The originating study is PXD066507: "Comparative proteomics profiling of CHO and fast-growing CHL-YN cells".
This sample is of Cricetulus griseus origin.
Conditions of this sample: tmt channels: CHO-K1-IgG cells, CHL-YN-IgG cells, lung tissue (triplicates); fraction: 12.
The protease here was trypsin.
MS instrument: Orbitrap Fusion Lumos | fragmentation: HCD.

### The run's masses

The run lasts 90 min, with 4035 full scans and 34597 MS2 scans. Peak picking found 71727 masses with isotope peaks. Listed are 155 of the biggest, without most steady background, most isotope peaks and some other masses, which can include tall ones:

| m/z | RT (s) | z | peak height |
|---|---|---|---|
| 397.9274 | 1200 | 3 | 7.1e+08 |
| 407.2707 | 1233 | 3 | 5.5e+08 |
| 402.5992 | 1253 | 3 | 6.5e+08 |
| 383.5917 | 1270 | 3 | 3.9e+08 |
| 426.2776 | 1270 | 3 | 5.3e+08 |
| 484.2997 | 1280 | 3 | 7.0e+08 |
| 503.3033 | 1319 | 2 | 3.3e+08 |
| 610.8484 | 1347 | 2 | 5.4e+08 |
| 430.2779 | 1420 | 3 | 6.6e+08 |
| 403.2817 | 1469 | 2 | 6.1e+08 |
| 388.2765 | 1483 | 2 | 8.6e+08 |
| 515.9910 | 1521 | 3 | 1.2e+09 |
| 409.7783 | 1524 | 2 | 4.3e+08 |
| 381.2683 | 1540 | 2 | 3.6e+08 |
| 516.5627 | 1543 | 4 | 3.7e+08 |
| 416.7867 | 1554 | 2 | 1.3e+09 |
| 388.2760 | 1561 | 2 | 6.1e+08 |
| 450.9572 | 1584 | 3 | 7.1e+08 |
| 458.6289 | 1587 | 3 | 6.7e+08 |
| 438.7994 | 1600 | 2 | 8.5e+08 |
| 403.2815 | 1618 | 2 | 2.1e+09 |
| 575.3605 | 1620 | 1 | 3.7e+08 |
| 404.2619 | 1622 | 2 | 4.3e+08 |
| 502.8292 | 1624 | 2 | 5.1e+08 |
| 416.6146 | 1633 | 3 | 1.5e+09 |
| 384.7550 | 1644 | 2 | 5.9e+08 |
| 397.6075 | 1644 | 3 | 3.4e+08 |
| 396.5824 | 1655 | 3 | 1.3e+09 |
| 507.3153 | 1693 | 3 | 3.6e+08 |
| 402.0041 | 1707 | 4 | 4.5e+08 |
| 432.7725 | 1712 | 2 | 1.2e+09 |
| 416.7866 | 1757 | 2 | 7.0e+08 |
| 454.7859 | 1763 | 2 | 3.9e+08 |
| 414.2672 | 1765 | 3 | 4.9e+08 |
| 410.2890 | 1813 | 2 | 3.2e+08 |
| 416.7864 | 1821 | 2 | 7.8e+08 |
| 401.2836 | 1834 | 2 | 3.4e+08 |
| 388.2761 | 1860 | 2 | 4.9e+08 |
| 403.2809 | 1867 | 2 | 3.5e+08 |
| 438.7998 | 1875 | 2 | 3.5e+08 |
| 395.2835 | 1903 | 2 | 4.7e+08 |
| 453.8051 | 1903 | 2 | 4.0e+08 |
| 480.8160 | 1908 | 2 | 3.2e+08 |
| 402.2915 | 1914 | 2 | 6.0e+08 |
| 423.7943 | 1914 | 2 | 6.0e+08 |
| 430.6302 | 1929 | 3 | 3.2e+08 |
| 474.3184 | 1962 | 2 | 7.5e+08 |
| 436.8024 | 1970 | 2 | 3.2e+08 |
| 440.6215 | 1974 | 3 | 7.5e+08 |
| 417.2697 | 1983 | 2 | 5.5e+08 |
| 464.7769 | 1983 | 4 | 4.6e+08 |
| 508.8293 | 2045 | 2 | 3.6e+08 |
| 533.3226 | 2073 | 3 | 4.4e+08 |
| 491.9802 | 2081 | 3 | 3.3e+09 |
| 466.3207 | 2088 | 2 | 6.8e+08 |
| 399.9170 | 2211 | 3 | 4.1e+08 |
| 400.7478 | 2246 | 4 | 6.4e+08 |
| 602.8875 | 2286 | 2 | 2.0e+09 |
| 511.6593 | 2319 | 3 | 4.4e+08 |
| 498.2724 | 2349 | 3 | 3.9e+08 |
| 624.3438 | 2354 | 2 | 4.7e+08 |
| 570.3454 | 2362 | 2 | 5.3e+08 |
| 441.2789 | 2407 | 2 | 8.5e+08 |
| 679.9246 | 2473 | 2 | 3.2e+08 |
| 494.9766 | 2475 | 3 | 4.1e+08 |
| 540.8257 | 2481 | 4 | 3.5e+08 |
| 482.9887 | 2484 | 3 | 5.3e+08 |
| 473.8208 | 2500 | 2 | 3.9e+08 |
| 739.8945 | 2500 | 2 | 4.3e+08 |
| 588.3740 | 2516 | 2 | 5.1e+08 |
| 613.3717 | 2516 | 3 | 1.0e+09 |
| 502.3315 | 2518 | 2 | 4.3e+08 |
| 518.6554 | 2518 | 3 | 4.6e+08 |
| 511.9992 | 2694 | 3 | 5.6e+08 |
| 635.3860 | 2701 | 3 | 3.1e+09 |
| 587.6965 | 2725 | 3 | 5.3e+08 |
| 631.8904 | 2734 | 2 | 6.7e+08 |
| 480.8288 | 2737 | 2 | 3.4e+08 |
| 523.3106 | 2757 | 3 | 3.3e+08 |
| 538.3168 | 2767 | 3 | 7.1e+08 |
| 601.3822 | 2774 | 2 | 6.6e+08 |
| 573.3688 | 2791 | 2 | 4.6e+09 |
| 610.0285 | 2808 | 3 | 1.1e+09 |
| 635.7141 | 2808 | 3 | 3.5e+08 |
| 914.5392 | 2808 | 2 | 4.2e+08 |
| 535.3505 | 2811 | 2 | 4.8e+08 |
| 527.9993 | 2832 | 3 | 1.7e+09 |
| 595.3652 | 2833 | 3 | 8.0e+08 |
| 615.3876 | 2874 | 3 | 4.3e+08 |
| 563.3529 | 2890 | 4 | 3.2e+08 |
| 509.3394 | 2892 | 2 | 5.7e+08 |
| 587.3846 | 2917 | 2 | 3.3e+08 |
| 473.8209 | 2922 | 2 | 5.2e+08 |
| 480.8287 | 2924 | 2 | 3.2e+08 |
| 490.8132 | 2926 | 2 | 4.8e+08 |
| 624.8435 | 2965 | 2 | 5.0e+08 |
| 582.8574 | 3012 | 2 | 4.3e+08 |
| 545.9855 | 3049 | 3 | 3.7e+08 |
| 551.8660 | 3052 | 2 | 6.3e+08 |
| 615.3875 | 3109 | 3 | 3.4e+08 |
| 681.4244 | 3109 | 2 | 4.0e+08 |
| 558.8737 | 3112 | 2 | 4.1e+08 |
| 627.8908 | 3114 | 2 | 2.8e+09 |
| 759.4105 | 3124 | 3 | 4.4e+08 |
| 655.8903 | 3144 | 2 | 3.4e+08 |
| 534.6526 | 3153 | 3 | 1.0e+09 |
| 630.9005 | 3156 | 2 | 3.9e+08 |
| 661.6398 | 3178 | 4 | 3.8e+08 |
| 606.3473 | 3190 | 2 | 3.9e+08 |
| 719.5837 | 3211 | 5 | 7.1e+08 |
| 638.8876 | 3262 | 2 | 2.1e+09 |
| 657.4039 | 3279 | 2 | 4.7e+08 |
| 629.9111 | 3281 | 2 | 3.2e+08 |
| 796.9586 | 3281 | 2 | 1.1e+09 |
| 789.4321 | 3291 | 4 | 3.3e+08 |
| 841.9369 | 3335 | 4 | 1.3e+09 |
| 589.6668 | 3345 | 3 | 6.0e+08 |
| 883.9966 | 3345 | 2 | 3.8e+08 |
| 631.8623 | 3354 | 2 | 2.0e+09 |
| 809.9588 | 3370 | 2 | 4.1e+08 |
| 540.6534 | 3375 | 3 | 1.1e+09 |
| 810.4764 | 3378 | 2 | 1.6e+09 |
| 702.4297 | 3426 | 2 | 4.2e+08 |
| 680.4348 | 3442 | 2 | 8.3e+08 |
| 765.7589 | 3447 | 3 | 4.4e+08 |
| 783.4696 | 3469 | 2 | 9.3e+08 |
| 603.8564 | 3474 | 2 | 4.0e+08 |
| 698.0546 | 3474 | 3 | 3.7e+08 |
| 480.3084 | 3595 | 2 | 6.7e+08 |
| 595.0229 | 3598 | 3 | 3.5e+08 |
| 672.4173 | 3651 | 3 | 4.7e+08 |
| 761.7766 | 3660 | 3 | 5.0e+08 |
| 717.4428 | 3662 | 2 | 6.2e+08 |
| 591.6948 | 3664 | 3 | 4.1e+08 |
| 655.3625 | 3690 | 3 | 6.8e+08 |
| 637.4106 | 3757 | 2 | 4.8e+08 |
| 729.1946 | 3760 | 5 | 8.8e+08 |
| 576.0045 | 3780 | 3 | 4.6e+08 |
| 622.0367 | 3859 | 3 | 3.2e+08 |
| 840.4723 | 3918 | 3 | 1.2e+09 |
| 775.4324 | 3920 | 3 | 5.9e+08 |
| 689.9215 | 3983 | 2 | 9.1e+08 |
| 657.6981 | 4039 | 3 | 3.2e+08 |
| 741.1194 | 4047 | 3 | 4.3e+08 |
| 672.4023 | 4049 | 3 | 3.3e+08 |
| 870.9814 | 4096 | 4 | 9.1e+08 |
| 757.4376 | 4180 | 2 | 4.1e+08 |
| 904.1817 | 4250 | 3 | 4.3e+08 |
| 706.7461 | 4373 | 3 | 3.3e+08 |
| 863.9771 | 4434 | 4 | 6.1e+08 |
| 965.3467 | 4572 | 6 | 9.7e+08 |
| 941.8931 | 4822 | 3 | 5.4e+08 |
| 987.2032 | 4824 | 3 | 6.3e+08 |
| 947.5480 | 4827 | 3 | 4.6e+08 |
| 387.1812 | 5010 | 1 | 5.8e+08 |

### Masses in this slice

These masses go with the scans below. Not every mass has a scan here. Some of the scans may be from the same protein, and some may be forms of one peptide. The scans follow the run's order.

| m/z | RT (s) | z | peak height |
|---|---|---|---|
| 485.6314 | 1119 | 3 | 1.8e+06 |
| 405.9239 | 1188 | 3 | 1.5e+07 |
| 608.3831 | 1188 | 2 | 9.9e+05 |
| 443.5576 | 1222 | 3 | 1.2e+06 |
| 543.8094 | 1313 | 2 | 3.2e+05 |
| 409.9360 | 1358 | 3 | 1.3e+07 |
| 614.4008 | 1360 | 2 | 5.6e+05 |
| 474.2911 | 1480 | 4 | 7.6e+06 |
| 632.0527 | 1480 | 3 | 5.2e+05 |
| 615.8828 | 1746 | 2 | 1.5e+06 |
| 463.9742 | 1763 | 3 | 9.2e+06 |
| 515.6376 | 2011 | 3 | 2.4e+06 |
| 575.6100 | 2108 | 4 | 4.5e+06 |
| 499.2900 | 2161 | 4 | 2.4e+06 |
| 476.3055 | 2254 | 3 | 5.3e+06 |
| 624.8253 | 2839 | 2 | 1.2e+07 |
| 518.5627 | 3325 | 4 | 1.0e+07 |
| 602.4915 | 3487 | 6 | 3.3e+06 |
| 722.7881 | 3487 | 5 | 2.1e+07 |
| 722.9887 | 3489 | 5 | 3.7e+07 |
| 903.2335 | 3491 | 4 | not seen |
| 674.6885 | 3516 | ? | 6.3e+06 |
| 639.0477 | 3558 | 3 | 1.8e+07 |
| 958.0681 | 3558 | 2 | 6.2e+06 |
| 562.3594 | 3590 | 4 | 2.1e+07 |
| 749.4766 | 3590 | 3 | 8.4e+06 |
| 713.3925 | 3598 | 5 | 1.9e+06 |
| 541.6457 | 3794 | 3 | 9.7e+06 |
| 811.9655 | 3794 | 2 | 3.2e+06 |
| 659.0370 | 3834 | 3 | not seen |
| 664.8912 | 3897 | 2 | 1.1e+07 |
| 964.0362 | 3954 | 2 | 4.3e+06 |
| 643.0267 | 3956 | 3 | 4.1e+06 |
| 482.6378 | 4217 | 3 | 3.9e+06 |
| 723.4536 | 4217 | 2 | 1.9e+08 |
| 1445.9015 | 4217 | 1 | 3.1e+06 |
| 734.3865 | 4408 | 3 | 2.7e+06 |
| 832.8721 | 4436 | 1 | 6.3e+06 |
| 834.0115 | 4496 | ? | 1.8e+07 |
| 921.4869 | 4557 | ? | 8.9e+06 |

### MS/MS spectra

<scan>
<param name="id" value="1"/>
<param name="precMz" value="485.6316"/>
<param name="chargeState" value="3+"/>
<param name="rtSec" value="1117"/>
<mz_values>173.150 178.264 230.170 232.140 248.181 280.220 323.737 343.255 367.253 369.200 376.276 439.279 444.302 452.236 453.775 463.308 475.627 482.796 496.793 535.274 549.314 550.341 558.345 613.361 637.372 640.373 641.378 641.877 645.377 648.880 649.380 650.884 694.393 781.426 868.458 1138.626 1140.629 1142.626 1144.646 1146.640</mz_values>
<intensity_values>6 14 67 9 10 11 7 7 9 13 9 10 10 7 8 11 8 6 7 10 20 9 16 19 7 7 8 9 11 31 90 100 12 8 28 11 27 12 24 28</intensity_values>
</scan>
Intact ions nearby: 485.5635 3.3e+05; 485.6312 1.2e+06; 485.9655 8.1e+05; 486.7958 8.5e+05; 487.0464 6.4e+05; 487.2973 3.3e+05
Proposed peptide: (+229.16)-K(+229.16)SSGSSSK(+229.16)
Match confidence: 0.90
From: Heterochromatin protein 1-binding protein 3 (Hp1bp3, G3I486)
Ions assigned:
376.28: y1
463.31: y2
550.34: y3
637.37: y4
694.39: y5
781.43: y6
868.46: y7
496.79: b6^2
230.17: intact tag

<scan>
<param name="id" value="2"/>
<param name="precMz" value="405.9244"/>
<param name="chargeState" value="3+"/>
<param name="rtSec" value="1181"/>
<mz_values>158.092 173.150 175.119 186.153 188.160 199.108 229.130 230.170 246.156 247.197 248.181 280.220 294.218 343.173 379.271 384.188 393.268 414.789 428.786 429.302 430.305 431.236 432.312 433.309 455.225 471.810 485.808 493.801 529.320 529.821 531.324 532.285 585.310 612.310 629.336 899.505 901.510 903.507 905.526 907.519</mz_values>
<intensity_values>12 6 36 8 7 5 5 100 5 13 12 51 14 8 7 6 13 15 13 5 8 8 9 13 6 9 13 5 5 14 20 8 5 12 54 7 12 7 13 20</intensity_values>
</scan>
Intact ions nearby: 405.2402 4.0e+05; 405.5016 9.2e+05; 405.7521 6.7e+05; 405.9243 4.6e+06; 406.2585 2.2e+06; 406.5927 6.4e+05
Proposed peptide: (+229.16)-K(+229.16)PTANAR
Match confidence: 0.99
From: Heterochromatin protein 1-binding protein 3 (Hp1bp3, G3I486)
Ions assigned:
175.12: y1
246.16: y2
431.24: y4
532.29: y5
629.34: y6
294.22: b1^2
393.27: b3^2
428.79: b4^2
485.81: b5^2
158.09: y1-17
229.13: y2-17
343.17: y3-17
612.31: y6-17
384.19: int. PTAN
455.23: int. PTANA
230.17: intact tag

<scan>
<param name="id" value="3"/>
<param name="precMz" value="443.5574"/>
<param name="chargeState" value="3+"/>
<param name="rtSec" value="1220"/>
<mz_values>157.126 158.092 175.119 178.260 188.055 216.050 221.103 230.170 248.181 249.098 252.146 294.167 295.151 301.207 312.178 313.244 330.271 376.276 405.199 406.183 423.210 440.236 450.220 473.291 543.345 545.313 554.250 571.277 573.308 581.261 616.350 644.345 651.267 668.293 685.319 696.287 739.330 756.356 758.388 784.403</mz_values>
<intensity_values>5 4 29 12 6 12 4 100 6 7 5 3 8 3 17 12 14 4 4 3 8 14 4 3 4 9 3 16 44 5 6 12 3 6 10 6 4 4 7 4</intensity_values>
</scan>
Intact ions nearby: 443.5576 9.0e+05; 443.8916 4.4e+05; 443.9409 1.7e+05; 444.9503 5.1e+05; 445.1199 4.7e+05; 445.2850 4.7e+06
Proposed peptide: (+229.16)-DK(+100.02)ANMQHR
Match confidence: 0.90
From: Heterogeneous nuclear ribonucleoprotein H2 (Hnrnph2, G3H605)
Ions assigned:
175.12: y1
312.18: y2
440.24: y3
571.28: y4
685.32: y5
756.36: y6
573.31: b2
644.35: b3
758.39: b4
158.09: y1-17
294.17: y2-18
295.15: y2-17
423.21: y3-17
554.25: y4-17
668.29: y5-17
739.33: y6-17
545.31: a2
616.35: a3
230.17: intact tag

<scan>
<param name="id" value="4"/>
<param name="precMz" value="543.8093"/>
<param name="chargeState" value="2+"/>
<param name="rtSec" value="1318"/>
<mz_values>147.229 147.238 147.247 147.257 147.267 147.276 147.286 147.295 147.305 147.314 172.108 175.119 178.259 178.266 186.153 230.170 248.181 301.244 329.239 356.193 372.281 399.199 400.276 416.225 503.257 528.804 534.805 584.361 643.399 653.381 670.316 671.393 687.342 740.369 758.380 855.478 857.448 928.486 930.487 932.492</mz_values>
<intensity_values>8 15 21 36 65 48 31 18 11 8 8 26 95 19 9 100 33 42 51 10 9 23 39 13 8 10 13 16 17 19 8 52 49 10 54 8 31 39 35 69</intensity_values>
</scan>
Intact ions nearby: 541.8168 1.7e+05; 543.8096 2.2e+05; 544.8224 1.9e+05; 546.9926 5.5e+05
Proposed peptide: (+229.16)-VAPSSPSGR
Match confidence: 0.99
From: Coiled-coil domain-containing protein 117 isoform X2 (Ccdc117, A0A9J7J7I7)
Ions assigned:
175.12: y1
416.23: y4
503.26: y5
687.34: y7
758.38: y8
329.24: b1
400.28: b2
584.36: b4
671.39: b5
855.48: b7
399.20: y4-17
670.32: y7-17
740.37: y8-18
653.38: b5-18
301.24: a1
372.28: a2
643.40: a5
534.81: precursor-18^2
230.17: intact tag

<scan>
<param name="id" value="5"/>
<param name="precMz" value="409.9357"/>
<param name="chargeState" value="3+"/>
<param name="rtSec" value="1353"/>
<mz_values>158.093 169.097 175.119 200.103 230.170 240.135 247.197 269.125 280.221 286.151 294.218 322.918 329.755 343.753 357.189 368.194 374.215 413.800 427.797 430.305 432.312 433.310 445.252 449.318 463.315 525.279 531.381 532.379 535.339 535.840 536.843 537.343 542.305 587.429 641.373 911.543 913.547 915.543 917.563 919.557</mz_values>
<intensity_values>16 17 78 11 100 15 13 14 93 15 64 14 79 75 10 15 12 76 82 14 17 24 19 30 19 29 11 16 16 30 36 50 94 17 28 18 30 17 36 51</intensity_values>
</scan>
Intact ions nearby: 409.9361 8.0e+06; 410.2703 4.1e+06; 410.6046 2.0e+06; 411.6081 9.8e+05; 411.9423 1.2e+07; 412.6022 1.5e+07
Proposed peptide: (+229.16)-K(+229.16)VPAAQR
Match confidence: 0.99
From: Heterochromatin protein 1-binding protein 3 (Hp1bp3, G3I486)
Ions assigned:
175.12: y1
374.22: y3
445.25: y4
542.31: y5
641.37: y6
587.43: b1
294.22: b1^2
343.75: b2^2
427.80: b4^2
463.32: b5^2
158.09: y1-17
286.15: y2-17
357.19: y3-17
525.28: y5-17
240.14: int. PAA
368.19: int. PAAQ
230.17: intact tag

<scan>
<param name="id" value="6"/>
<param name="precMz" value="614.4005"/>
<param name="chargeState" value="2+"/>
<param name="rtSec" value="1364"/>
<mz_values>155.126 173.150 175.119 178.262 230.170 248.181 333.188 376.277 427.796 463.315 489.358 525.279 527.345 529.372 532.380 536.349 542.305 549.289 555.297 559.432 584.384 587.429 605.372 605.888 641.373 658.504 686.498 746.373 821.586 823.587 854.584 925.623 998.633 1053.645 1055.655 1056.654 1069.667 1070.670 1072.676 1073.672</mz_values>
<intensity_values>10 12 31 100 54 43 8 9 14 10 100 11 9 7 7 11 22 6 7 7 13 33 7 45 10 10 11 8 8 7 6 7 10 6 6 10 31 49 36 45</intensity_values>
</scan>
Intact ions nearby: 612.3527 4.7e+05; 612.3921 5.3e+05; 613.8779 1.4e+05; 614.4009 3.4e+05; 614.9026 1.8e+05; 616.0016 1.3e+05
The same neutral mass as scan 5, in a different charge state and at about the same time. Recurring here: that scan's b1, b4^2, b5^2, y1, y5 and y6.
Proposed peptide: (+229.16)-K(+229.16)VPAAQR
Match confidence: 0.95
From: Heterochromatin protein 1-binding protein 3 (Hp1bp3, G3I486)
Ions assigned:
175.12: y1
542.31: y5
641.37: y6
587.43: b1
686.50: b2
854.58: b4
427.80: b4^2
925.62: b5
463.32: b5^2
527.35: b6^2
525.28: y5-17
559.43: a1
658.50: a2
605.89: precursor-17^2
230.17: intact tag

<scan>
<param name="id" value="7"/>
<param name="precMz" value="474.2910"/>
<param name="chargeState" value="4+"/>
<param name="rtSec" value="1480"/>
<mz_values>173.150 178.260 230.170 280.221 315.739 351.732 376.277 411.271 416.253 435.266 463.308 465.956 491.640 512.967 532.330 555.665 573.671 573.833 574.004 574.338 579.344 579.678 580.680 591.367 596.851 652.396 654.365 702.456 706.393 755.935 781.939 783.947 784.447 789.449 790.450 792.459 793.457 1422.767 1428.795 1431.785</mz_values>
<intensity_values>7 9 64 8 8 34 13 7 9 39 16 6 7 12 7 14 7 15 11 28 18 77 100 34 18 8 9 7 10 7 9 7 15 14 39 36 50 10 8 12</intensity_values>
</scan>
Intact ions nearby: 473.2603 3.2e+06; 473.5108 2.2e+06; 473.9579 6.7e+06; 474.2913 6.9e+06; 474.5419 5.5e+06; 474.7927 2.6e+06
Proposed peptide: (+229.16)-K(+229.16)DEK(+229.16)DQSK(+229.16)
Match confidence: 0.99
From: Heterochromatin protein 1-binding protein 3 (Hp1bp3, G3I486)
Ions assigned:
376.28: y1
463.31: y2
591.37: y3
706.39: y4
532.33: y5^2
596.85: y6^2
654.37: y7^2
702.46: b2
351.73: b2^2
416.25: b3^2
652.40: b5^2
435.27: b5^3
574.34: y3-17
230.17: intact tag

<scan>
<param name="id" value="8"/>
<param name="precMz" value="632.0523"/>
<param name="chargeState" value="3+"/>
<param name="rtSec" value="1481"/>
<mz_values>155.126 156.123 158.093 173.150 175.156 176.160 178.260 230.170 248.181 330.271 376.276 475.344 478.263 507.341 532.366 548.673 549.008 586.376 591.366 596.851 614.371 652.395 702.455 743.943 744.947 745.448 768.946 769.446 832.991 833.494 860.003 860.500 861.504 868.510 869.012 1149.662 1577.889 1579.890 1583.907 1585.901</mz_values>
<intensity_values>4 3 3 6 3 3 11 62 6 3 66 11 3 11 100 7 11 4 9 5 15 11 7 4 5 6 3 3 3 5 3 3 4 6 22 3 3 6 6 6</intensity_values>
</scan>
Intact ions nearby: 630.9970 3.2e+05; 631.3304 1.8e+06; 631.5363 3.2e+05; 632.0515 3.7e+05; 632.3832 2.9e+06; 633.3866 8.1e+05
Same neutral mass as scan 7, in a different charge state and at about the same time. Recurring here: scan 7's b2, b5^2, y1, y3 and y6^2.
Proposed peptide: (+229.16)-K(+229.16)DEK(+229.16)DQSK(+229.16)
Match confidence: 0.90
From: Heterochromatin protein 1-binding protein 3 (Hp1bp3, G3I486)
Ions assigned:
376.28: y1
591.37: y3
596.85: y6^2
702.46: b2
652.40: b5^2
230.17: intact tag

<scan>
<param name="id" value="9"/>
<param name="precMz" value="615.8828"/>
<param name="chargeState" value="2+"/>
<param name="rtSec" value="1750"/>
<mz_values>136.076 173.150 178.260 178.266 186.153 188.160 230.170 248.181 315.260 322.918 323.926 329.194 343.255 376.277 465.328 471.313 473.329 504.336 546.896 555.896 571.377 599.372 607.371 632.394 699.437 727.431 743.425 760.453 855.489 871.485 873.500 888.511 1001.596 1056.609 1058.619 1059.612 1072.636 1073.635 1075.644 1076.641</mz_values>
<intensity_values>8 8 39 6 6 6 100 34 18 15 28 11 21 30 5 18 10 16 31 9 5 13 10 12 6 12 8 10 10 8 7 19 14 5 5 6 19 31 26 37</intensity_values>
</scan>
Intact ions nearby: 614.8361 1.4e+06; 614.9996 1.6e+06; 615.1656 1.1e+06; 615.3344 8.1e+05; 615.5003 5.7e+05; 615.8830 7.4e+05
Proposed peptide: no confident match

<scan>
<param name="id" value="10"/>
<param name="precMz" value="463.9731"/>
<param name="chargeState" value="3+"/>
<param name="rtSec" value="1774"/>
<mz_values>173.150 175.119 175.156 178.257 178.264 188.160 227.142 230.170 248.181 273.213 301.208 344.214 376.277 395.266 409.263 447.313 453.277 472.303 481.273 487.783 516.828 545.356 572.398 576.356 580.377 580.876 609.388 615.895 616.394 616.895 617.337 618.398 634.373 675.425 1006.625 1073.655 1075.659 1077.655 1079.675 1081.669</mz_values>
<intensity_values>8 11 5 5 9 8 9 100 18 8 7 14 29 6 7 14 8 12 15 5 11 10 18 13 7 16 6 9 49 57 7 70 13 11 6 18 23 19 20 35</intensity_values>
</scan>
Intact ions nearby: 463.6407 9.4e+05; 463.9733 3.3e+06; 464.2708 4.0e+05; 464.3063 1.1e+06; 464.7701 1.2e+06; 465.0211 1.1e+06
Proposed peptide: (+229.16)-AGK(+229.16)VEAK(+229.16)
Match confidence: 0.90
From: Pyrroline-5-carboxylate reductase 3 (Pycr3, A0A061IJX1)
Ions assigned:
376.28: y1
447.31: y2
576.36: y3
675.43: y4
545.36: y6^2
301.21: b1
472.30: b5^2
273.21: a1
230.17: intact tag

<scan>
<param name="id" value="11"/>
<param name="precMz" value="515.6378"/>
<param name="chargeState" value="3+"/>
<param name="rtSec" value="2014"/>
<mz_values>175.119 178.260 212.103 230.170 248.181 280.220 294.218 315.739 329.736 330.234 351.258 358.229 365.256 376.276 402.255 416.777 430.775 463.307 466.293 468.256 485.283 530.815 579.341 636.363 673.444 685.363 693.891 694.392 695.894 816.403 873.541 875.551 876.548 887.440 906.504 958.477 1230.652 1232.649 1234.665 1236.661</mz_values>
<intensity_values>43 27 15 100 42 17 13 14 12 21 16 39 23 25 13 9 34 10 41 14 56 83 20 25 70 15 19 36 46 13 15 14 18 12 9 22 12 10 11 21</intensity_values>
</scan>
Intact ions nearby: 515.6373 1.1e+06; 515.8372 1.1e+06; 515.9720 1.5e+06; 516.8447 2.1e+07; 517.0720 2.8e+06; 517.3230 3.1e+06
Proposed peptide: (+229.16)-K(+229.16)AAMAEPNVR
Match confidence: 0.99
From: Squalene monooxygenase (Sqle, A0A8C2LVW3)
Ions assigned:
175.12: y1
485.28: y4
685.36: y6
816.40: y7
887.44: y8
958.48: y9
294.22: b1^2
329.74: b2^2
365.26: b3^2
430.78: b4^2
466.29: b5^2
530.82: b6^2
579.34: b7^2
636.36: b8^2
468.26: y4-17
212.10: int. PN
230.17: intact tag

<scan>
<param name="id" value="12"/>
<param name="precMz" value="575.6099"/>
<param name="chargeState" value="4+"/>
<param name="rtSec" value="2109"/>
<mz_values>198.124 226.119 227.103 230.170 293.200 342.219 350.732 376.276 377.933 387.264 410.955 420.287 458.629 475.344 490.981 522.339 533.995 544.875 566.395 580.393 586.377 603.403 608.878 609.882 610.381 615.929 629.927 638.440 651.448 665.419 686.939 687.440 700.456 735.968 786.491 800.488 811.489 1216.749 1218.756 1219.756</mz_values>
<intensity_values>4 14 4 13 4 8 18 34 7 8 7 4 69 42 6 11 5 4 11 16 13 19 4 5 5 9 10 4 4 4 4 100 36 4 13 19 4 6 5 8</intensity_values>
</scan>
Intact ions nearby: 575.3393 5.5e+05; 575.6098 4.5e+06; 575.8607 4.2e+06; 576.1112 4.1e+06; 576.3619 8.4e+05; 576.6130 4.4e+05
Proposed peptide: (+229.16)-K(+229.16)K(+229.16)GSAVDPEPQVK(+229.16)
Match confidence: 0.99
From: Heterochromatin protein 1-binding protein 3 (Hp1bp3, G3I486)
Ions assigned:
376.28: y1
475.34: y2
603.40: y3
700.46: y4
350.73: y4^2
544.88: b4^2
580.39: b5^2
387.26: b5^3
629.93: b6^2
420.29: b6^3
687.44: b7^2
458.63: b7^3
735.97: b8^2
490.98: b8^3
800.49: b9^2
534.00: b9^3
586.38: y3-17
342.22: y4-17^2
811.49: y5-18
198.12: int. PQ-28
226.12: int. PQ
227.10: int. PE
230.17: intact tag

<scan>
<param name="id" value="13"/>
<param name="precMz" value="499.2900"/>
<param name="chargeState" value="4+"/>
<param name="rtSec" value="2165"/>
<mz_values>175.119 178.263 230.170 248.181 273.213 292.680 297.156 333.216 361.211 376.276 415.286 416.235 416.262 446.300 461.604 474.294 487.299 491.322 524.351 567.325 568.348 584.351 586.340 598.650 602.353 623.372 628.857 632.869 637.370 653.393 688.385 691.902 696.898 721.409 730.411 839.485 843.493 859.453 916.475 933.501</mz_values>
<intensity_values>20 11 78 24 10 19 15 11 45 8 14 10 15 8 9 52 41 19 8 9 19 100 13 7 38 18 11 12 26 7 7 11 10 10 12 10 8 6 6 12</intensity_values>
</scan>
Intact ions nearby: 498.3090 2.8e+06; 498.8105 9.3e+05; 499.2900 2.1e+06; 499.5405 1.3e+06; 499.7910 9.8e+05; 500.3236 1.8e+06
Proposed peptide: (+229.16)-MLQQEGK(+229.16)HPAQLR
Match confidence: 0.99
From: Pyrroline-5-carboxylate reductase 3 (Pycr3, A0A061IJX1)
Ions assigned:
175.12: y1
416.26: y3
487.30: y4
584.35: y5
292.68: y5^2
721.41: y6
568.35: y8^2
632.87: y9^2
696.90: y10^2
361.21: b1
474.29: b2
602.35: b3
730.41: b4
859.45: b5
916.48: b6
637.37: b7^2
567.33: y5-17
688.39: y10-17^2
628.86: b7-17^2
333.22: a1
446.30: a2
297.16: int. PAQ
415.29: int. GK(+229.16)
230.17: intact tag

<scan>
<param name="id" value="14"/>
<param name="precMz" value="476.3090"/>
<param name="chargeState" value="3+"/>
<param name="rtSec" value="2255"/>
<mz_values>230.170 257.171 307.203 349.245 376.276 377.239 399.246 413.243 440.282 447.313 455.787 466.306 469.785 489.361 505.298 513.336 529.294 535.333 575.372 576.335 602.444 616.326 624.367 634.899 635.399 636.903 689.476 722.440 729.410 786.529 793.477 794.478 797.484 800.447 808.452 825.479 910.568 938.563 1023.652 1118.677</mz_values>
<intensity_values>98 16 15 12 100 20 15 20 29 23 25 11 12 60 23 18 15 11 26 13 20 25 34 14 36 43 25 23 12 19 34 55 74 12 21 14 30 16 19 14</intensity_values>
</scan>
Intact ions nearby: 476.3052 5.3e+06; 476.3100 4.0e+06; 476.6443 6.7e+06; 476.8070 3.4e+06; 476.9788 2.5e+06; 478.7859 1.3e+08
Proposed peptide: (+229.16)-ARPSPSIIK(+229.16)
Match confidence: 0.99
From: Heterochromatin protein 1-binding protein 3 (Hp1bp3, G3I486)
Ions assigned:
376.28: y1
489.36: y2
602.44: y3
689.48: y4
786.53: y5
825.48: b6
413.24: b6^2
938.56: b7
469.79: b7^2
440.28: b2-17
624.37: b4-17
808.45: b6-17
797.48: a6
910.57: a7
230.17: intact tag
Probably co-isolated: (+229.16)-GQNSLALHK(+229.16)/3 at m/z 475.96, with y2 513.34, b3 529.29, b4 616.33, b5 729.41, b6 800.45

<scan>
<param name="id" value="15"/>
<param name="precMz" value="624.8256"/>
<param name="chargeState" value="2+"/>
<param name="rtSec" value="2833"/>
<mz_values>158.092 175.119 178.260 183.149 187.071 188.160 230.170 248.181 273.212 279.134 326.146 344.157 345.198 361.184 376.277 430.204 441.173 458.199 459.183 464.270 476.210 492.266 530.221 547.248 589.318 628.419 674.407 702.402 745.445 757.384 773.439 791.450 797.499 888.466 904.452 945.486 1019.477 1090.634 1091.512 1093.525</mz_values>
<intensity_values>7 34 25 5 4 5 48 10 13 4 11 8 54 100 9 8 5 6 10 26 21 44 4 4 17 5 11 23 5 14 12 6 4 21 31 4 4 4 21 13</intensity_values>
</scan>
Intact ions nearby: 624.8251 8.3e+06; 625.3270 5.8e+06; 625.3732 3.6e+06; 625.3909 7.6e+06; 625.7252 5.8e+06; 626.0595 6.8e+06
Proposed peptide: (+229.16)-DFPIAN(+0.98)GER
Match confidence: 0.99
From: Carbonic anhydrase (Ca2, A0A061IHW5)
Ions assigned:
175.12: y1
361.18: y3
476.21: y4
547.25: y5
757.38: y7
904.45: y8
345.20: b1
492.27: b2
589.32: b3
702.40: b4
773.44: b5
888.47: b6
945.49: b7
158.09: y1-17
344.16: y3-17
458.20: y4-18
459.18: y4-17
530.22: y5-17
464.27: a2
674.41: a4
745.45: a5
187.07: int. AN(+0.98)
230.17: intact tag

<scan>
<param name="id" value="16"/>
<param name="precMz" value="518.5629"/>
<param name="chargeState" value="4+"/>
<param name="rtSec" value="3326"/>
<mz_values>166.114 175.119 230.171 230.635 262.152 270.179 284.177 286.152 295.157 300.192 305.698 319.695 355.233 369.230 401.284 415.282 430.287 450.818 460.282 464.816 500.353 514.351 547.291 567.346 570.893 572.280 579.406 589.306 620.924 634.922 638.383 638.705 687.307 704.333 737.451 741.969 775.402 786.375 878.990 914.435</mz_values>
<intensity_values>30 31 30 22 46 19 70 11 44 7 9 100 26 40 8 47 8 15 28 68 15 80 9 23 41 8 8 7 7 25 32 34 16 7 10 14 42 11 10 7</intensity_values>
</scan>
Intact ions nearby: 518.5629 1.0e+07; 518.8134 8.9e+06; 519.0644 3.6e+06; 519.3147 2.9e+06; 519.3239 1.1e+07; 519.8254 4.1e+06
Proposed peptide: (+229.16)-LK(+229.16)EVVLQVDEERR
Match confidence: 0.99
From: Myosin, heavy polypeptide 14 (A0A8C2LEB2)
Ions assigned:
175.12: y1
166.11: y2^2
230.64: y3^2
589.31: y4
295.16: y4^2
704.33: y5
415.28: b3^2
464.82: b4^2
514.35: b5^2
570.89: b6^2
634.92: b7^2
741.97: b9^2
572.28: y4-17
286.15: y4-18^2
687.31: y5-17
786.38: y6-17
914.44: y7-17
230.17: intact tag

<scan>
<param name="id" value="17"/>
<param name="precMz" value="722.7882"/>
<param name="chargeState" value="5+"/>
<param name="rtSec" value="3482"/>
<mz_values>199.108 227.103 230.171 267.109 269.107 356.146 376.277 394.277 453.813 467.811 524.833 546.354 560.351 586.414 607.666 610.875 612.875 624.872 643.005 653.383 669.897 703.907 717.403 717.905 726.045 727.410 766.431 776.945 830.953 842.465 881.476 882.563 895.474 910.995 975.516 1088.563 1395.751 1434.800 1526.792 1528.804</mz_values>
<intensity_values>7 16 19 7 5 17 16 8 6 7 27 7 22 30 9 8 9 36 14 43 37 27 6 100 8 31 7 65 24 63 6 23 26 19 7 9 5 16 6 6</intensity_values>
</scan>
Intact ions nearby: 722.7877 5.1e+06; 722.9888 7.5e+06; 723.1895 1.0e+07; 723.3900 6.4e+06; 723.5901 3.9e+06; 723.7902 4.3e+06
Proposed peptide: (+229.16)-K(+229.16)LSFNAEGEPEEHMVDNWRPAQPLK(+229.16)
Match confidence: 0.99
From: Carbonic anhydrase (Ca2, A0A061IHW5)
Ions assigned:
376.28: y1
586.41: y3
882.56: y6
612.88: y8^2
669.90: y9^2
727.41: y10^2
776.95: y11^2
842.47: y12^2
911.00: y13^2
607.67: y13^3
975.52: y14^2
1088.56: y16^2
726.05: y16^3
394.28: b3^2
467.81: b4^2
524.83: b5^2
560.35: b6^2
624.87: b7^2
653.38: b8^2
1434.80: b9
717.91: b9^2
766.43: b10^2
830.95: b11^2
895.47: b12^2
643.01: b13^3
199.11: int. EP-28
227.10: int. EP
267.11: int. EH
269.11: int. HM
356.15: int. EPE
230.17: intact tag

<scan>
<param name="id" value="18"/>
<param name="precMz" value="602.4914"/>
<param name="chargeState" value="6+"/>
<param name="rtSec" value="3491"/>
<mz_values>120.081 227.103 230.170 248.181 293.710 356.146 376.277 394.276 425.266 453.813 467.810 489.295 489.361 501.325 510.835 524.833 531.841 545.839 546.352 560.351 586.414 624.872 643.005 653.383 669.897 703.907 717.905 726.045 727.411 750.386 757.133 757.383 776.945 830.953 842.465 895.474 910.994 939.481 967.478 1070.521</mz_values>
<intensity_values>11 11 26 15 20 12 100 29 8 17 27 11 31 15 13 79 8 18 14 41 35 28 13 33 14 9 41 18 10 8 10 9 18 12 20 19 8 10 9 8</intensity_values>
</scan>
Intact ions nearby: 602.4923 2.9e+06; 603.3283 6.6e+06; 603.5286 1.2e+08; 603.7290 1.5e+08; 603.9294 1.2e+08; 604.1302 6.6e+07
The same neutral mass as scan 17, in a different charge state and at about the same time. The peaks in common include scan 17's y1, y3, y9^2, y10^2, y11^2, y12^2, y13^2 and y16^3.
Proposed peptide: (+229.16)-K(+229.16)LSFNAEGEPEEHMVDNWRPAQPLK(+229.16)
Match confidence: 0.99
From: Carbonic anhydrase (Ca2, A0A061IHW5)
Ions assigned:
376.28: y1
489.36: y2
586.41: y3
293.71: y3^2
669.90: y9^2
727.41: y10^2
776.95: y11^2
842.47: y12^2
910.99: y13^2
726.05: y16^3
394.28: b3^2
467.81: b4^2
524.83: b5^2
560.35: b6^2
624.87: b7^2
653.38: b8^2
717.91: b9^2
830.95: b11^2
895.47: b12^2
643.01: b13^3
227.10: int. EP
356.15: int. EPE
120.08: immonium F
230.17: intact tag

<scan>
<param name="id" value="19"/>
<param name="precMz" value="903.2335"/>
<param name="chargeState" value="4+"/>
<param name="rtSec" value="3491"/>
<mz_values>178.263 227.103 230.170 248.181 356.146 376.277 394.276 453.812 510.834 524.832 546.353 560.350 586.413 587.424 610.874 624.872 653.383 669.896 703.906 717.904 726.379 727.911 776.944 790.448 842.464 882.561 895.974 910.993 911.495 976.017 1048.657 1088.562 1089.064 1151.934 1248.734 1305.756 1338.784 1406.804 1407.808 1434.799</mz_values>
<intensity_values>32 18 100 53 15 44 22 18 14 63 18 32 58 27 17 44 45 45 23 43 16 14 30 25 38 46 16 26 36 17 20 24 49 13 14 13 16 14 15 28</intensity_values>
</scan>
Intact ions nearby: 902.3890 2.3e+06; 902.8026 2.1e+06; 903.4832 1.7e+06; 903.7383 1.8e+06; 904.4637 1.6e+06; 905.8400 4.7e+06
The same neutral mass as scan 18, at another charge and at about the same time. Shared peaks include that scan's b8^2, b9^2, y1, y3, y9^2, y11^2, y12^2 and y13^2.
Proposed peptide: (+229.16)-K(+229.16)LSFNAEGEPEEHMVDNWRPAQPLK(+229.16)
Match confidence: 0.99
From: Carbonic anhydrase (Ca2, A0A061IHW5)
Ions assigned:
376.28: y1
586.41: y3
882.56: y6
1338.78: y9
669.90: y9^2
776.94: y11^2
842.46: y12^2
910.99: y13^2
1088.56: y16^2
587.42: b1
394.28: b3^2
1048.66: b5
524.83: b5^2
560.35: b6^2
1248.73: b7
624.87: b7^2
1305.76: b8
653.38: b8^2
1434.80: b9
717.90: b9^2
1406.80: a9
227.10: int. EP
356.15: int. EPE
230.17: intact tag
911.50: y13^2 iso1
1089.06: y16^2 iso1
1407.81: a9 iso1

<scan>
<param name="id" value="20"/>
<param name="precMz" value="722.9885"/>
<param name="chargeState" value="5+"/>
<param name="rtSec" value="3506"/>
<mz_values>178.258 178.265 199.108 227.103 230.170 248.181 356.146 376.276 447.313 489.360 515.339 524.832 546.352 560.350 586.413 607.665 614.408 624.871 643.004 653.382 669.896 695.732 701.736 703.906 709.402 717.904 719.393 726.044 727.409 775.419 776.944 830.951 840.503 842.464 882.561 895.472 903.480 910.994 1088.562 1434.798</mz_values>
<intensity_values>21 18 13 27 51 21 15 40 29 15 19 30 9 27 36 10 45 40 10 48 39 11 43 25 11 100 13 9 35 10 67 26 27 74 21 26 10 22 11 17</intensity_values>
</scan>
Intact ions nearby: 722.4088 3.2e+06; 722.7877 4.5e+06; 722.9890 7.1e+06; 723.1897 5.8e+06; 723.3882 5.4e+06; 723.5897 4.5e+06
Proposed peptide: (+229.16)-K(+229.16)LSFNAEGEPEEHMVDNWRPAQPLK(+229.16) with an M+1 precursor
Match confidence: 0.99
From: Carbonic anhydrase (Ca2, A0A061IHW5)
Ions assigned:
376.28: y1
489.36: y2
586.41: y3
882.56: y6
669.90: y9^2
727.41: y10^2
776.94: y11^2
842.46: y12^2
910.99: y13^2
607.67: y13^3
1088.56: y16^2
726.04: y16^3
524.83: b5^2
560.35: b6^2
624.87: b7^2
653.38: b8^2
1434.80: b9
717.90: b9^2
830.95: b11^2
895.47: b12^2
643.00: b13^3
199.11: int. EP-28
227.10: int. EP
356.15: int. EPE
230.17: intact tag

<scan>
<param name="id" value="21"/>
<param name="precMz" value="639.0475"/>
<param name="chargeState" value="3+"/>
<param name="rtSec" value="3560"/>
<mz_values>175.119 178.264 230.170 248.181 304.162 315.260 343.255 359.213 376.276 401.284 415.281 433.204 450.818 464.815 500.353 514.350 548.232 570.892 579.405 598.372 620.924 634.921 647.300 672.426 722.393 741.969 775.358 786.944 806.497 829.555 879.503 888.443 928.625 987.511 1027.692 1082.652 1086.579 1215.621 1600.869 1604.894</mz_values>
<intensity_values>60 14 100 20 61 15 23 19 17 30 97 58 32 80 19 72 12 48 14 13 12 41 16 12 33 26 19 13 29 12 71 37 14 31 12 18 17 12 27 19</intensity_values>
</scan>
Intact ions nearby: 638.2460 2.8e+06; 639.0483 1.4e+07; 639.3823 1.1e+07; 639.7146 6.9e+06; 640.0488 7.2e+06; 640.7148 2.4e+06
Relative to scan 16, this peptide measures about 156.10 Da lighter. Recurring here: that scan's b3^2, b4^2, b5^2, b6^2, b7^2, b9^2 and y1. Moved by the same mass: scan 16's y4 to 433.20 (y3 here), y5 to 548.23 (y4 here).
Proposed peptide: (+229.16)-LK(+229.16)EVVLQVDEER
Match confidence: 0.99
From: Myosin, heavy polypeptide 14 (A0A8C2LEB2)
Ions assigned:
175.12: y1
304.16: y2
433.20: y3
548.23: y4
647.30: y5
775.36: y6
888.44: y7
987.51: y8
1086.58: y9
1215.62: y10
786.94: y11^2
343.26: b1
829.56: b3
415.28: b3^2
928.63: b4
464.82: b4^2
1027.69: b5
514.35: b5^2
570.89: b6^2
634.92: b7^2
741.97: b9^2
806.50: b10^2
315.26: a1
230.17: intact tag

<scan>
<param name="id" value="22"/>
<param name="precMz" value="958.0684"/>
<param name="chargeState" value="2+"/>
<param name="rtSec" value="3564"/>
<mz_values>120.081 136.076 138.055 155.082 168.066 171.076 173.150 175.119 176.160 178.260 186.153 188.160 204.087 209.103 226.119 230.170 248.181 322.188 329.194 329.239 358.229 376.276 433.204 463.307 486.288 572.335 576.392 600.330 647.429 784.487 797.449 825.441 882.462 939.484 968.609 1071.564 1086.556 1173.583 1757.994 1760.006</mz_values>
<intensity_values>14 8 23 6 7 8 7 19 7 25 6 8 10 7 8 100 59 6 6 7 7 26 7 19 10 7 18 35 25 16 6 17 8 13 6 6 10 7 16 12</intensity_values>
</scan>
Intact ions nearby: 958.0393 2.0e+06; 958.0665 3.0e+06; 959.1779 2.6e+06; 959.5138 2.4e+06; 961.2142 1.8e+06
Proposed peptide: (+229.16)-LK(+229.16)EVVLQVDEER
Match confidence: 0.60
From: Myosin, heavy polypeptide 14 (A0A8C2LEB2), if the peptide is right
Ions assigned:
175.12: y1
433.20: y3
230.17: intact tag
Probably co-isolated: (+229.16)-QQNPQGGFSSTQDTVVALHALSK(+229.16)/3 at m/z 957.85, with y1 376.28, y2 463.31, b2 486.29, y3 576.39, b3 600.33, y4 647.43, y5 784.49, b5 825.44, b6 882.46, b7 939.48, y7 968.61, b8 1086.56, b9 1173.58

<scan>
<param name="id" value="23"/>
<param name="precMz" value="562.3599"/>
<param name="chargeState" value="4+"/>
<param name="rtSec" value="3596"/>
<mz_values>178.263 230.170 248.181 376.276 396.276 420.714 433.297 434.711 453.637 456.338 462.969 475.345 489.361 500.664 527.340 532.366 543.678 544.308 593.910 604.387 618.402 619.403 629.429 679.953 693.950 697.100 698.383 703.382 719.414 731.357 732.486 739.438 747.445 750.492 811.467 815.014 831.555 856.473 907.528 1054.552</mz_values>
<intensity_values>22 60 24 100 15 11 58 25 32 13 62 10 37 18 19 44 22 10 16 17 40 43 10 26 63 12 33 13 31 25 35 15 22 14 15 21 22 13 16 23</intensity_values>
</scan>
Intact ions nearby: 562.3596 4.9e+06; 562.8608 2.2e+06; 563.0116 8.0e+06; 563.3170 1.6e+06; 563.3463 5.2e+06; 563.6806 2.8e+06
Proposed peptide: (+229.16)-K(+229.16)K(+229.16)LEAELEELK(+229.16)
Match confidence: 0.99
From: Myosin, heavy polypeptide 14 (A0A8C2LEB2)
Ions assigned:
376.28: y1
489.36: y2
618.40: y3
747.45: y4
593.91: b4^2
396.28: b4^3
629.43: b5^2
693.95: b6^2
462.97: b6^3
750.49: b7^2
500.66: b7^3
815.01: b8^2
543.68: b8^3
230.17: intact tag

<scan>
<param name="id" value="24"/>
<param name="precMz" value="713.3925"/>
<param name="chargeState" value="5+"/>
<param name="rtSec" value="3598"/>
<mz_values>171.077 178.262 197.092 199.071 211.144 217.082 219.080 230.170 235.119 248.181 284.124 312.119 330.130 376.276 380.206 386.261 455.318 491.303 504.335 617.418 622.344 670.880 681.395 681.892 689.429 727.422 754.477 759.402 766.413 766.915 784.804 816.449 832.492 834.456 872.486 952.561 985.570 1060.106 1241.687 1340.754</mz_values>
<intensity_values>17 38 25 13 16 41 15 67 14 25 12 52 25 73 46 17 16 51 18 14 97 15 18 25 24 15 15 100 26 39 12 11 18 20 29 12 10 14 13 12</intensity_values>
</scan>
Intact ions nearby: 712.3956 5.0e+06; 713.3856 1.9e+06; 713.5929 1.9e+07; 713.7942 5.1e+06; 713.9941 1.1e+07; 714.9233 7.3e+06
Proposed peptide: (+42.01)-ATDMSQGELVHPK(+229.16)PHPLIVGAQLIHMDK(+229.16)
Match confidence: 0.90
From: Heterochromatin protein 1-binding protein 3 (Hp1bp3, G3I486)
Ions assigned:
376.28: y1
491.30: y2
622.34: y3
759.40: y4
380.21: y4^2
872.49: y5
985.57: y6
1241.69: y9
1340.75: y10
670.88: y10^2
727.42: y11^2
832.49: y13^2
784.80: y17^3
330.13: b3
197.09: b2-18
312.12: b3-18
199.07: int. TD-18
211.14: int. PL
217.08: int. TD
219.08: int. MS
235.12: int. HP
455.32: int. PK(+229.16)
689.43: int. HPK(+229.16)P
230.17: intact tag

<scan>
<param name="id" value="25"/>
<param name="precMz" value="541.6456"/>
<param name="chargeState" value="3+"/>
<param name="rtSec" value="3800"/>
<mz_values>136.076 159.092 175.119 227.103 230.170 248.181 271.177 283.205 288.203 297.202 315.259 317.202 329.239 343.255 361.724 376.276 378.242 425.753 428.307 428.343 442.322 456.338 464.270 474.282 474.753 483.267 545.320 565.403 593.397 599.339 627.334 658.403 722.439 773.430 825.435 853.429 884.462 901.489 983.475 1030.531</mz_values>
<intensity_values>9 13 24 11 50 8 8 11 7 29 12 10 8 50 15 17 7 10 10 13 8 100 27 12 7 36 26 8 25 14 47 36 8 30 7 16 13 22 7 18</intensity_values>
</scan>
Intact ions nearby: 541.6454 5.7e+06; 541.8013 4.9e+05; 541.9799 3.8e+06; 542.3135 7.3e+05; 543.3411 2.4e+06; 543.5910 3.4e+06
Proposed peptide: (+229.16)-LIHEQDLAWLR
Match confidence: 0.99
From: 2'-deoxynucleoside 5'-phosphate N-hydrolase 1 (Dnph1, G3HYT5)
Ions assigned:
175.12: y1
288.20: y2
474.28: y3
545.32: y4
658.40: y5
773.43: y6
901.49: y7
1030.53: y8
343.26: b1
456.34: b2
593.40: b3
297.20: b3^2
722.44: b4
361.72: b4^2
425.75: b5^2
483.27: b6^2
271.18: y2-17
884.46: y7-17
474.75: b6-17^2
315.26: a1
428.34: a2
565.40: a3
159.09: immonium W
230.17: intact tag

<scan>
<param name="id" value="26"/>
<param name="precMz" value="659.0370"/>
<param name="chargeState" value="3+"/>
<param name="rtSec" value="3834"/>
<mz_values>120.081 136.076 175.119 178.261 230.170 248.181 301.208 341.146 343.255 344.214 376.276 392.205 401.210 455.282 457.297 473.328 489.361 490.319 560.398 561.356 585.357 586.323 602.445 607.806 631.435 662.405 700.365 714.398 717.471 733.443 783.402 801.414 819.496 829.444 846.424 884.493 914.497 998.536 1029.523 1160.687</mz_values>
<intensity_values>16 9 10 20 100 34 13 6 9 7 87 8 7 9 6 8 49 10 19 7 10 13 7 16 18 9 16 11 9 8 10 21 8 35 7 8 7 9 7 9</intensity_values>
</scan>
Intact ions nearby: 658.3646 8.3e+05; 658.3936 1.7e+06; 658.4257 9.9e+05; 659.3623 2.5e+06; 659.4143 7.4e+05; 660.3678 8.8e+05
Proposed peptide: (+229.16)-TLVDPENMLATANK(+229.16)
Match confidence: 0.98
From: SMEK homolog 1 (Ppp4r3a, A0A9J7G324)
Ions assigned:
376.28: y1
490.32: y2
561.36: y3
662.41: y4
733.44: y5
884.49: b6
998.54: b7
341.15: int. PEN
230.17: intact tag

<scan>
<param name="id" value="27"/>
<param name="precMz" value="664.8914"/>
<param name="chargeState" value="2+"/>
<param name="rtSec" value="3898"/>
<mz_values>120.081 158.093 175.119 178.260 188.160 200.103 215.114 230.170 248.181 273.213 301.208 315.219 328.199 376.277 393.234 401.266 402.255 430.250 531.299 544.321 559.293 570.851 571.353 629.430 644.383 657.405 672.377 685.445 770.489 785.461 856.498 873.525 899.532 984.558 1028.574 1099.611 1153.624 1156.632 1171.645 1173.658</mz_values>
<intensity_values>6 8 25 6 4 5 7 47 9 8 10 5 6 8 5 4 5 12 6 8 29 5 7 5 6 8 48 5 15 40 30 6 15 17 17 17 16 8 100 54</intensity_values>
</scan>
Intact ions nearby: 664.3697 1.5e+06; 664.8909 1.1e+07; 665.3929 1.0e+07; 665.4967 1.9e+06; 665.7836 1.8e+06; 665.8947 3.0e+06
Proposed peptide: (+229.16)-AEELLAQLGR
Match confidence: 0.99
From: Myosin, heavy polypeptide 14 (A0A8C2LEB2)
Ions assigned:
175.12: y1
544.32: y5
657.41: y6
770.49: y7
899.53: y8
1028.57: y9
301.21: b1
430.25: b2
559.29: b3
672.38: b4
785.46: b5
856.50: b6
984.56: b7
158.09: y1-17
215.11: y2-17
328.20: y3-17
273.21: a1
402.26: a2
531.30: a3
644.38: a4
200.10: int. AQ
230.17: intact tag

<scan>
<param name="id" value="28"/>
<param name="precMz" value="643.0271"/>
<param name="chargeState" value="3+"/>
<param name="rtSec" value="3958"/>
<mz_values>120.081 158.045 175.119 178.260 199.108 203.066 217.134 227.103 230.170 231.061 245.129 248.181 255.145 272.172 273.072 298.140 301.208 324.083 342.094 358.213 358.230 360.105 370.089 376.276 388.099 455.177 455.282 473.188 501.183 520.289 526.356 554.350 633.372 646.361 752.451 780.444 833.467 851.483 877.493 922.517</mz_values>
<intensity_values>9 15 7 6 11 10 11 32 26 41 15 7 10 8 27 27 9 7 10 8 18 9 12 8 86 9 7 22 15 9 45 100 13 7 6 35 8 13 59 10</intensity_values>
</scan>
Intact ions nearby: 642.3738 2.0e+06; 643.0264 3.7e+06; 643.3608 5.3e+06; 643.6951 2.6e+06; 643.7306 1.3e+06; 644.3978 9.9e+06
Proposed peptide: (+229.16)-AGPVPEAAQPFLFTPR
Match confidence: 0.99
From: Myosin, heavy polypeptide 14 (A0A8C2LEB2)
Ions assigned:
175.12: y1
272.17: y2
520.29: y4
633.37: y5
877.49: y7
301.21: b1
358.23: b2
455.28: b3
554.35: b4
780.44: b6
851.48: b7
922.52: b8
255.15: y2-17
833.47: b7-18
526.36: a4
752.45: a6
298.14: int. PEA
358.21: int. PFL
120.08: immonium F
230.17: intact tag

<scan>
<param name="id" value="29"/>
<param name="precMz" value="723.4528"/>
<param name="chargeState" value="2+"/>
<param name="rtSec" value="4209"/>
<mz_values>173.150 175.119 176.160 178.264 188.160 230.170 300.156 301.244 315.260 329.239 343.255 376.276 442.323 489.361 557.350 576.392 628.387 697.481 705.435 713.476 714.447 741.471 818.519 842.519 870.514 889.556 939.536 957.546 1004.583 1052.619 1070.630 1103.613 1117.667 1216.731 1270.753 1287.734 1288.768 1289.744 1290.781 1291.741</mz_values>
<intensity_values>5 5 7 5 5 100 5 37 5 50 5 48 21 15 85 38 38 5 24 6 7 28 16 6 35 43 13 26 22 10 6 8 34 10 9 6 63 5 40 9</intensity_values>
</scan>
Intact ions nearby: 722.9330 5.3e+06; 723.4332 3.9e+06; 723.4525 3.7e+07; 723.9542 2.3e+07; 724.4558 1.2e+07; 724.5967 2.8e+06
Proposed peptide: (+229.16)-VLDALESIK(+229.16)
Match confidence: 0.99
From: Carbonic anhydrase (Ca2, A0A061IHW5)
Ions assigned:
376.28: y1
489.36: y2
576.39: y3
705.44: y4
818.52: y5
889.56: y6
1004.58: y7
1117.67: y8
329.24: b1
442.32: b2
557.35: b3
628.39: b4
741.47: b5
870.51: b6
957.55: b7
1070.63: b8
939.54: b7-18
1052.62: b8-18
301.24: a1
713.48: a5
842.52: a6
714.45: precursor-18^2
300.16: int. LDA
230.17: intact tag

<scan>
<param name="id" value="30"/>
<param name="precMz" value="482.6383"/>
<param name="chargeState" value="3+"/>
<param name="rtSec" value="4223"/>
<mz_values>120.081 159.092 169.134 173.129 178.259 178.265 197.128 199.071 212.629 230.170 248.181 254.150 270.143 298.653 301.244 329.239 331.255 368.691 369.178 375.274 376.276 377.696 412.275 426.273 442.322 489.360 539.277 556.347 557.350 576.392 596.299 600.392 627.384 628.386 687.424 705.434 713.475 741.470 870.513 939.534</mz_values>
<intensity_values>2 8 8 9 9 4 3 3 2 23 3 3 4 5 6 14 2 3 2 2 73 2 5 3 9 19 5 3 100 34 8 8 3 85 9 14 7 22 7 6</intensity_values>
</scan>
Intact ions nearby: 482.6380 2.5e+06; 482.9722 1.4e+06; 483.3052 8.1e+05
Same neutral mass as scan 29, at another charge and at about the same time. Recurring here: that scan's b3, b4, b5, b6, y1, y2, y3 and y4.
Proposed peptide: (+229.16)-VLDALESIK(+229.16)
Match confidence: 0.99
From: Carbonic anhydrase (Ca2, A0A061IHW5)
Ions assigned:
376.28: y1
489.36: y2
576.39: y3
705.43: y4
329.24: b1
442.32: b2
557.35: b3
628.39: b4
741.47: b5
870.51: b6
687.42: y4-18
939.53: b7-18
301.24: a1
600.39: a4
713.48: a5
230.17: intact tag

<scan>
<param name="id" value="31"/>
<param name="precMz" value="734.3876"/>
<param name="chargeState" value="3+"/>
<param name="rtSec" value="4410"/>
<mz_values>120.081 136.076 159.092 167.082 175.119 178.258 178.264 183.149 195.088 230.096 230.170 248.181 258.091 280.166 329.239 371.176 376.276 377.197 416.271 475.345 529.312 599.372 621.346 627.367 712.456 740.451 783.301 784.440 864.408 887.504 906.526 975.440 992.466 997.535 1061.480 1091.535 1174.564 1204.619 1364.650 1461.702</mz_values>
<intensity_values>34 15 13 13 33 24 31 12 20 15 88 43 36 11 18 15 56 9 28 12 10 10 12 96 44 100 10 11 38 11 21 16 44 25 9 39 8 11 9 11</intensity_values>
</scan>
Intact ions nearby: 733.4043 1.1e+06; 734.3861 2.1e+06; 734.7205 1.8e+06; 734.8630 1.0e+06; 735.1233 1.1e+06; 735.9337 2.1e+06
Proposed peptide: (+229.16)-VSPNLPC(+57.02)IVQEGAMVMAR
Match confidence: 0.99
From: Pyrroline-5-carboxylate reductase 3 (Pycr3, A0A061IJX1)
Ions assigned:
175.12: y1
377.20: y3
864.41: y8
992.47: y9
1091.54: y10
1204.62: y11
1364.65: y12
1461.70: y13
329.24: b1
416.27: b2
627.37: b4
740.45: b5
997.54: b7
975.44: y9-17
599.37: a4
712.46: a5
230.10: int. PC(+57.02)-28
258.09: int. PC(+57.02)
371.18: int. LPC(+57.02)
230.17: intact tag

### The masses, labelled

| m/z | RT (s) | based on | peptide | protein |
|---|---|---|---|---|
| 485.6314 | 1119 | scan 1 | (+229.16)-K(+229.16)SSGSSSK(+229.16) | Hp1bp3 |
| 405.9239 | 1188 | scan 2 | (+229.16)-K(+229.16)PTANAR | Hp1bp3 |
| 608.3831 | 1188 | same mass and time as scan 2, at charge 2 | (+229.16)-K(+229.16)PTANAR | Hp1bp3 |
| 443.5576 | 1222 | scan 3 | (+229.16)-DK(+100.02)ANMQHR | Hnrnph2 |
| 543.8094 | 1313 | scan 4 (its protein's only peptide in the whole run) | (+229.16)-VAPSSPSGR | Ccdc117 (rests on one peptide) |
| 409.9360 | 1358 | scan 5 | (+229.16)-K(+229.16)VPAAQR | Hp1bp3 |
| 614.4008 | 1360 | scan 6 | (+229.16)-K(+229.16)VPAAQR | Hp1bp3 |
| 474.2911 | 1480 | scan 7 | (+229.16)-K(+229.16)DEK(+229.16)DQSK(+229.16) | Hp1bp3 |
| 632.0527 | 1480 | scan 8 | (+229.16)-K(+229.16)DEK(+229.16)DQSK(+229.16) | Hp1bp3 |
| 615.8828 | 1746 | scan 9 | unknown | - |
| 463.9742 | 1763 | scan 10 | (+229.16)-AGK(+229.16)VEAK(+229.16) | Pycr3 |
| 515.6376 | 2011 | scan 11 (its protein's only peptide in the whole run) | (+229.16)-K(+229.16)AAMAEPNVR | Sqle (rests on one peptide) |
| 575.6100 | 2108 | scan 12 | (+229.16)-K(+229.16)K(+229.16)GSAVDPEPQVK(+229.16) | Hp1bp3 |
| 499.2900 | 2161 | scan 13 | (+229.16)-MLQQEGK(+229.16)HPAQLR | Pycr3 |
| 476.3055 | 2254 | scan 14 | (+229.16)-ARPSPSIIK(+229.16) | Hp1bp3 |
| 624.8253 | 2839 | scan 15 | (+229.16)-DFPIAN(+0.98)GER | Ca2 |
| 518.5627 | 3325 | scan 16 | (+229.16)-LK(+229.16)EVVLQVDEERR | Myosin, heavy polypeptide 14 (A0A8C2LEB2) |
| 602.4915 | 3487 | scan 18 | (+229.16)-K(+229.16)LSFNAEGEPEEHMVDNWRPAQPLK(+229.16) | Ca2 |
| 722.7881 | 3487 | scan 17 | (+229.16)-K(+229.16)LSFNAEGEPEEHMVDNWRPAQPLK(+229.16) | Ca2 |
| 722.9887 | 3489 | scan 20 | (+229.16)-K(+229.16)LSFNAEGEPEEHMVDNWRPAQPLK(+229.16) with an M+1 precursor | Ca2 |
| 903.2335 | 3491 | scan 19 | (+229.16)-K(+229.16)LSFNAEGEPEEHMVDNWRPAQPLK(+229.16) | Ca2 |
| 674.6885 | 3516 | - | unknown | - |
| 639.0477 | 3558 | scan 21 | (+229.16)-LK(+229.16)EVVLQVDEER | Myosin, heavy polypeptide 14 (A0A8C2LEB2) |
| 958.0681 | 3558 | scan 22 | (+229.16)-LK(+229.16)EVVLQVDEER (uncertain) | Myosin, heavy polypeptide 14 (A0A8C2LEB2), if the peptide is right |
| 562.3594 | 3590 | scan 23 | (+229.16)-K(+229.16)K(+229.16)LEAELEELK(+229.16) | Myosin, heavy polypeptide 14 (A0A8C2LEB2) |
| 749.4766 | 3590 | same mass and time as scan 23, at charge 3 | (+229.16)-K(+229.16)K(+229.16)LEAELEELK(+229.16) | Myosin, heavy polypeptide 14 (A0A8C2LEB2) |
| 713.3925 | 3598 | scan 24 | (+42.01)-ATDMSQGELVHPK(+229.16)PHPLIVGAQLIHMDK(+229.16) | Hp1bp3 |
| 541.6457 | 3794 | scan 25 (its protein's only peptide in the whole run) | (+229.16)-LIHEQDLAWLR | Dnph1 (rests on one peptide) |
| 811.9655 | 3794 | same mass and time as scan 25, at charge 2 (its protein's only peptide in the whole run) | (+229.16)-LIHEQDLAWLR | Dnph1 (rests on one peptide) |
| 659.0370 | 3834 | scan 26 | (+229.16)-TLVDPENMLATANK(+229.16) | Ppp4r3a |
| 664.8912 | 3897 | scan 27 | (+229.16)-AEELLAQLGR | Myosin, heavy polypeptide 14 (A0A8C2LEB2) |
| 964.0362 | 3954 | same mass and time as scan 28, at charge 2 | (+229.16)-AGPVPEAAQPFLFTPR | Myosin, heavy polypeptide 14 (A0A8C2LEB2) |
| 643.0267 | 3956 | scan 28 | (+229.16)-AGPVPEAAQPFLFTPR | Myosin, heavy polypeptide 14 (A0A8C2LEB2) |
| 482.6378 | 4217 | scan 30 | (+229.16)-VLDALESIK(+229.16) | Ca2 |
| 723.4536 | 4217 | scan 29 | (+229.16)-VLDALESIK(+229.16) | Ca2 |
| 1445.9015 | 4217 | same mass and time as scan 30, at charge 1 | (+229.16)-VLDALESIK(+229.16) | Ca2 |
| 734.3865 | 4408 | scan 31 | (+229.16)-VSPNLPC(+57.02)IVQEGAMVMAR | Pycr3 |
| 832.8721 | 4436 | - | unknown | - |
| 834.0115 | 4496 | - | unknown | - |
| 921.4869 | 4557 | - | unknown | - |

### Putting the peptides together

- Scans 1, 2, 5, 6, 7, 8, 12, 14 and 24: 7 peptides of Heterochromatin protein 1-binding protein 3 (Hp1bp3, G3I486). These scans cover residues 2-29, 116-123, 245-257, 490-496 and 517-540 of its 561 residues.
- Scans 10, 13 and 31: 3 peptides of Pyrroline-5-carboxylate reductase 3 (Pycr3, A0A061IJX1). These scans cover residues 30-36, 123-140 and 219-231 of its 274 residues.
- Scans 15, 17, 18, 19, 20, 29 and 30: 3 peptides of Carbonic anhydrase (Ca2, A0A061IHW5). These scans cover residues 19-27, 159-167 and 227-251 of its 260 residues.
- Scans 16, 21, 23, 27 and 28: 5 peptides of Myosin, heavy polypeptide 14 (A0A8C2LEB2). These scans cover residues 17-32, 1130-1139, 1672-1682 and 1903-1915 of its 2031 residues. Scan 22 may belong here too.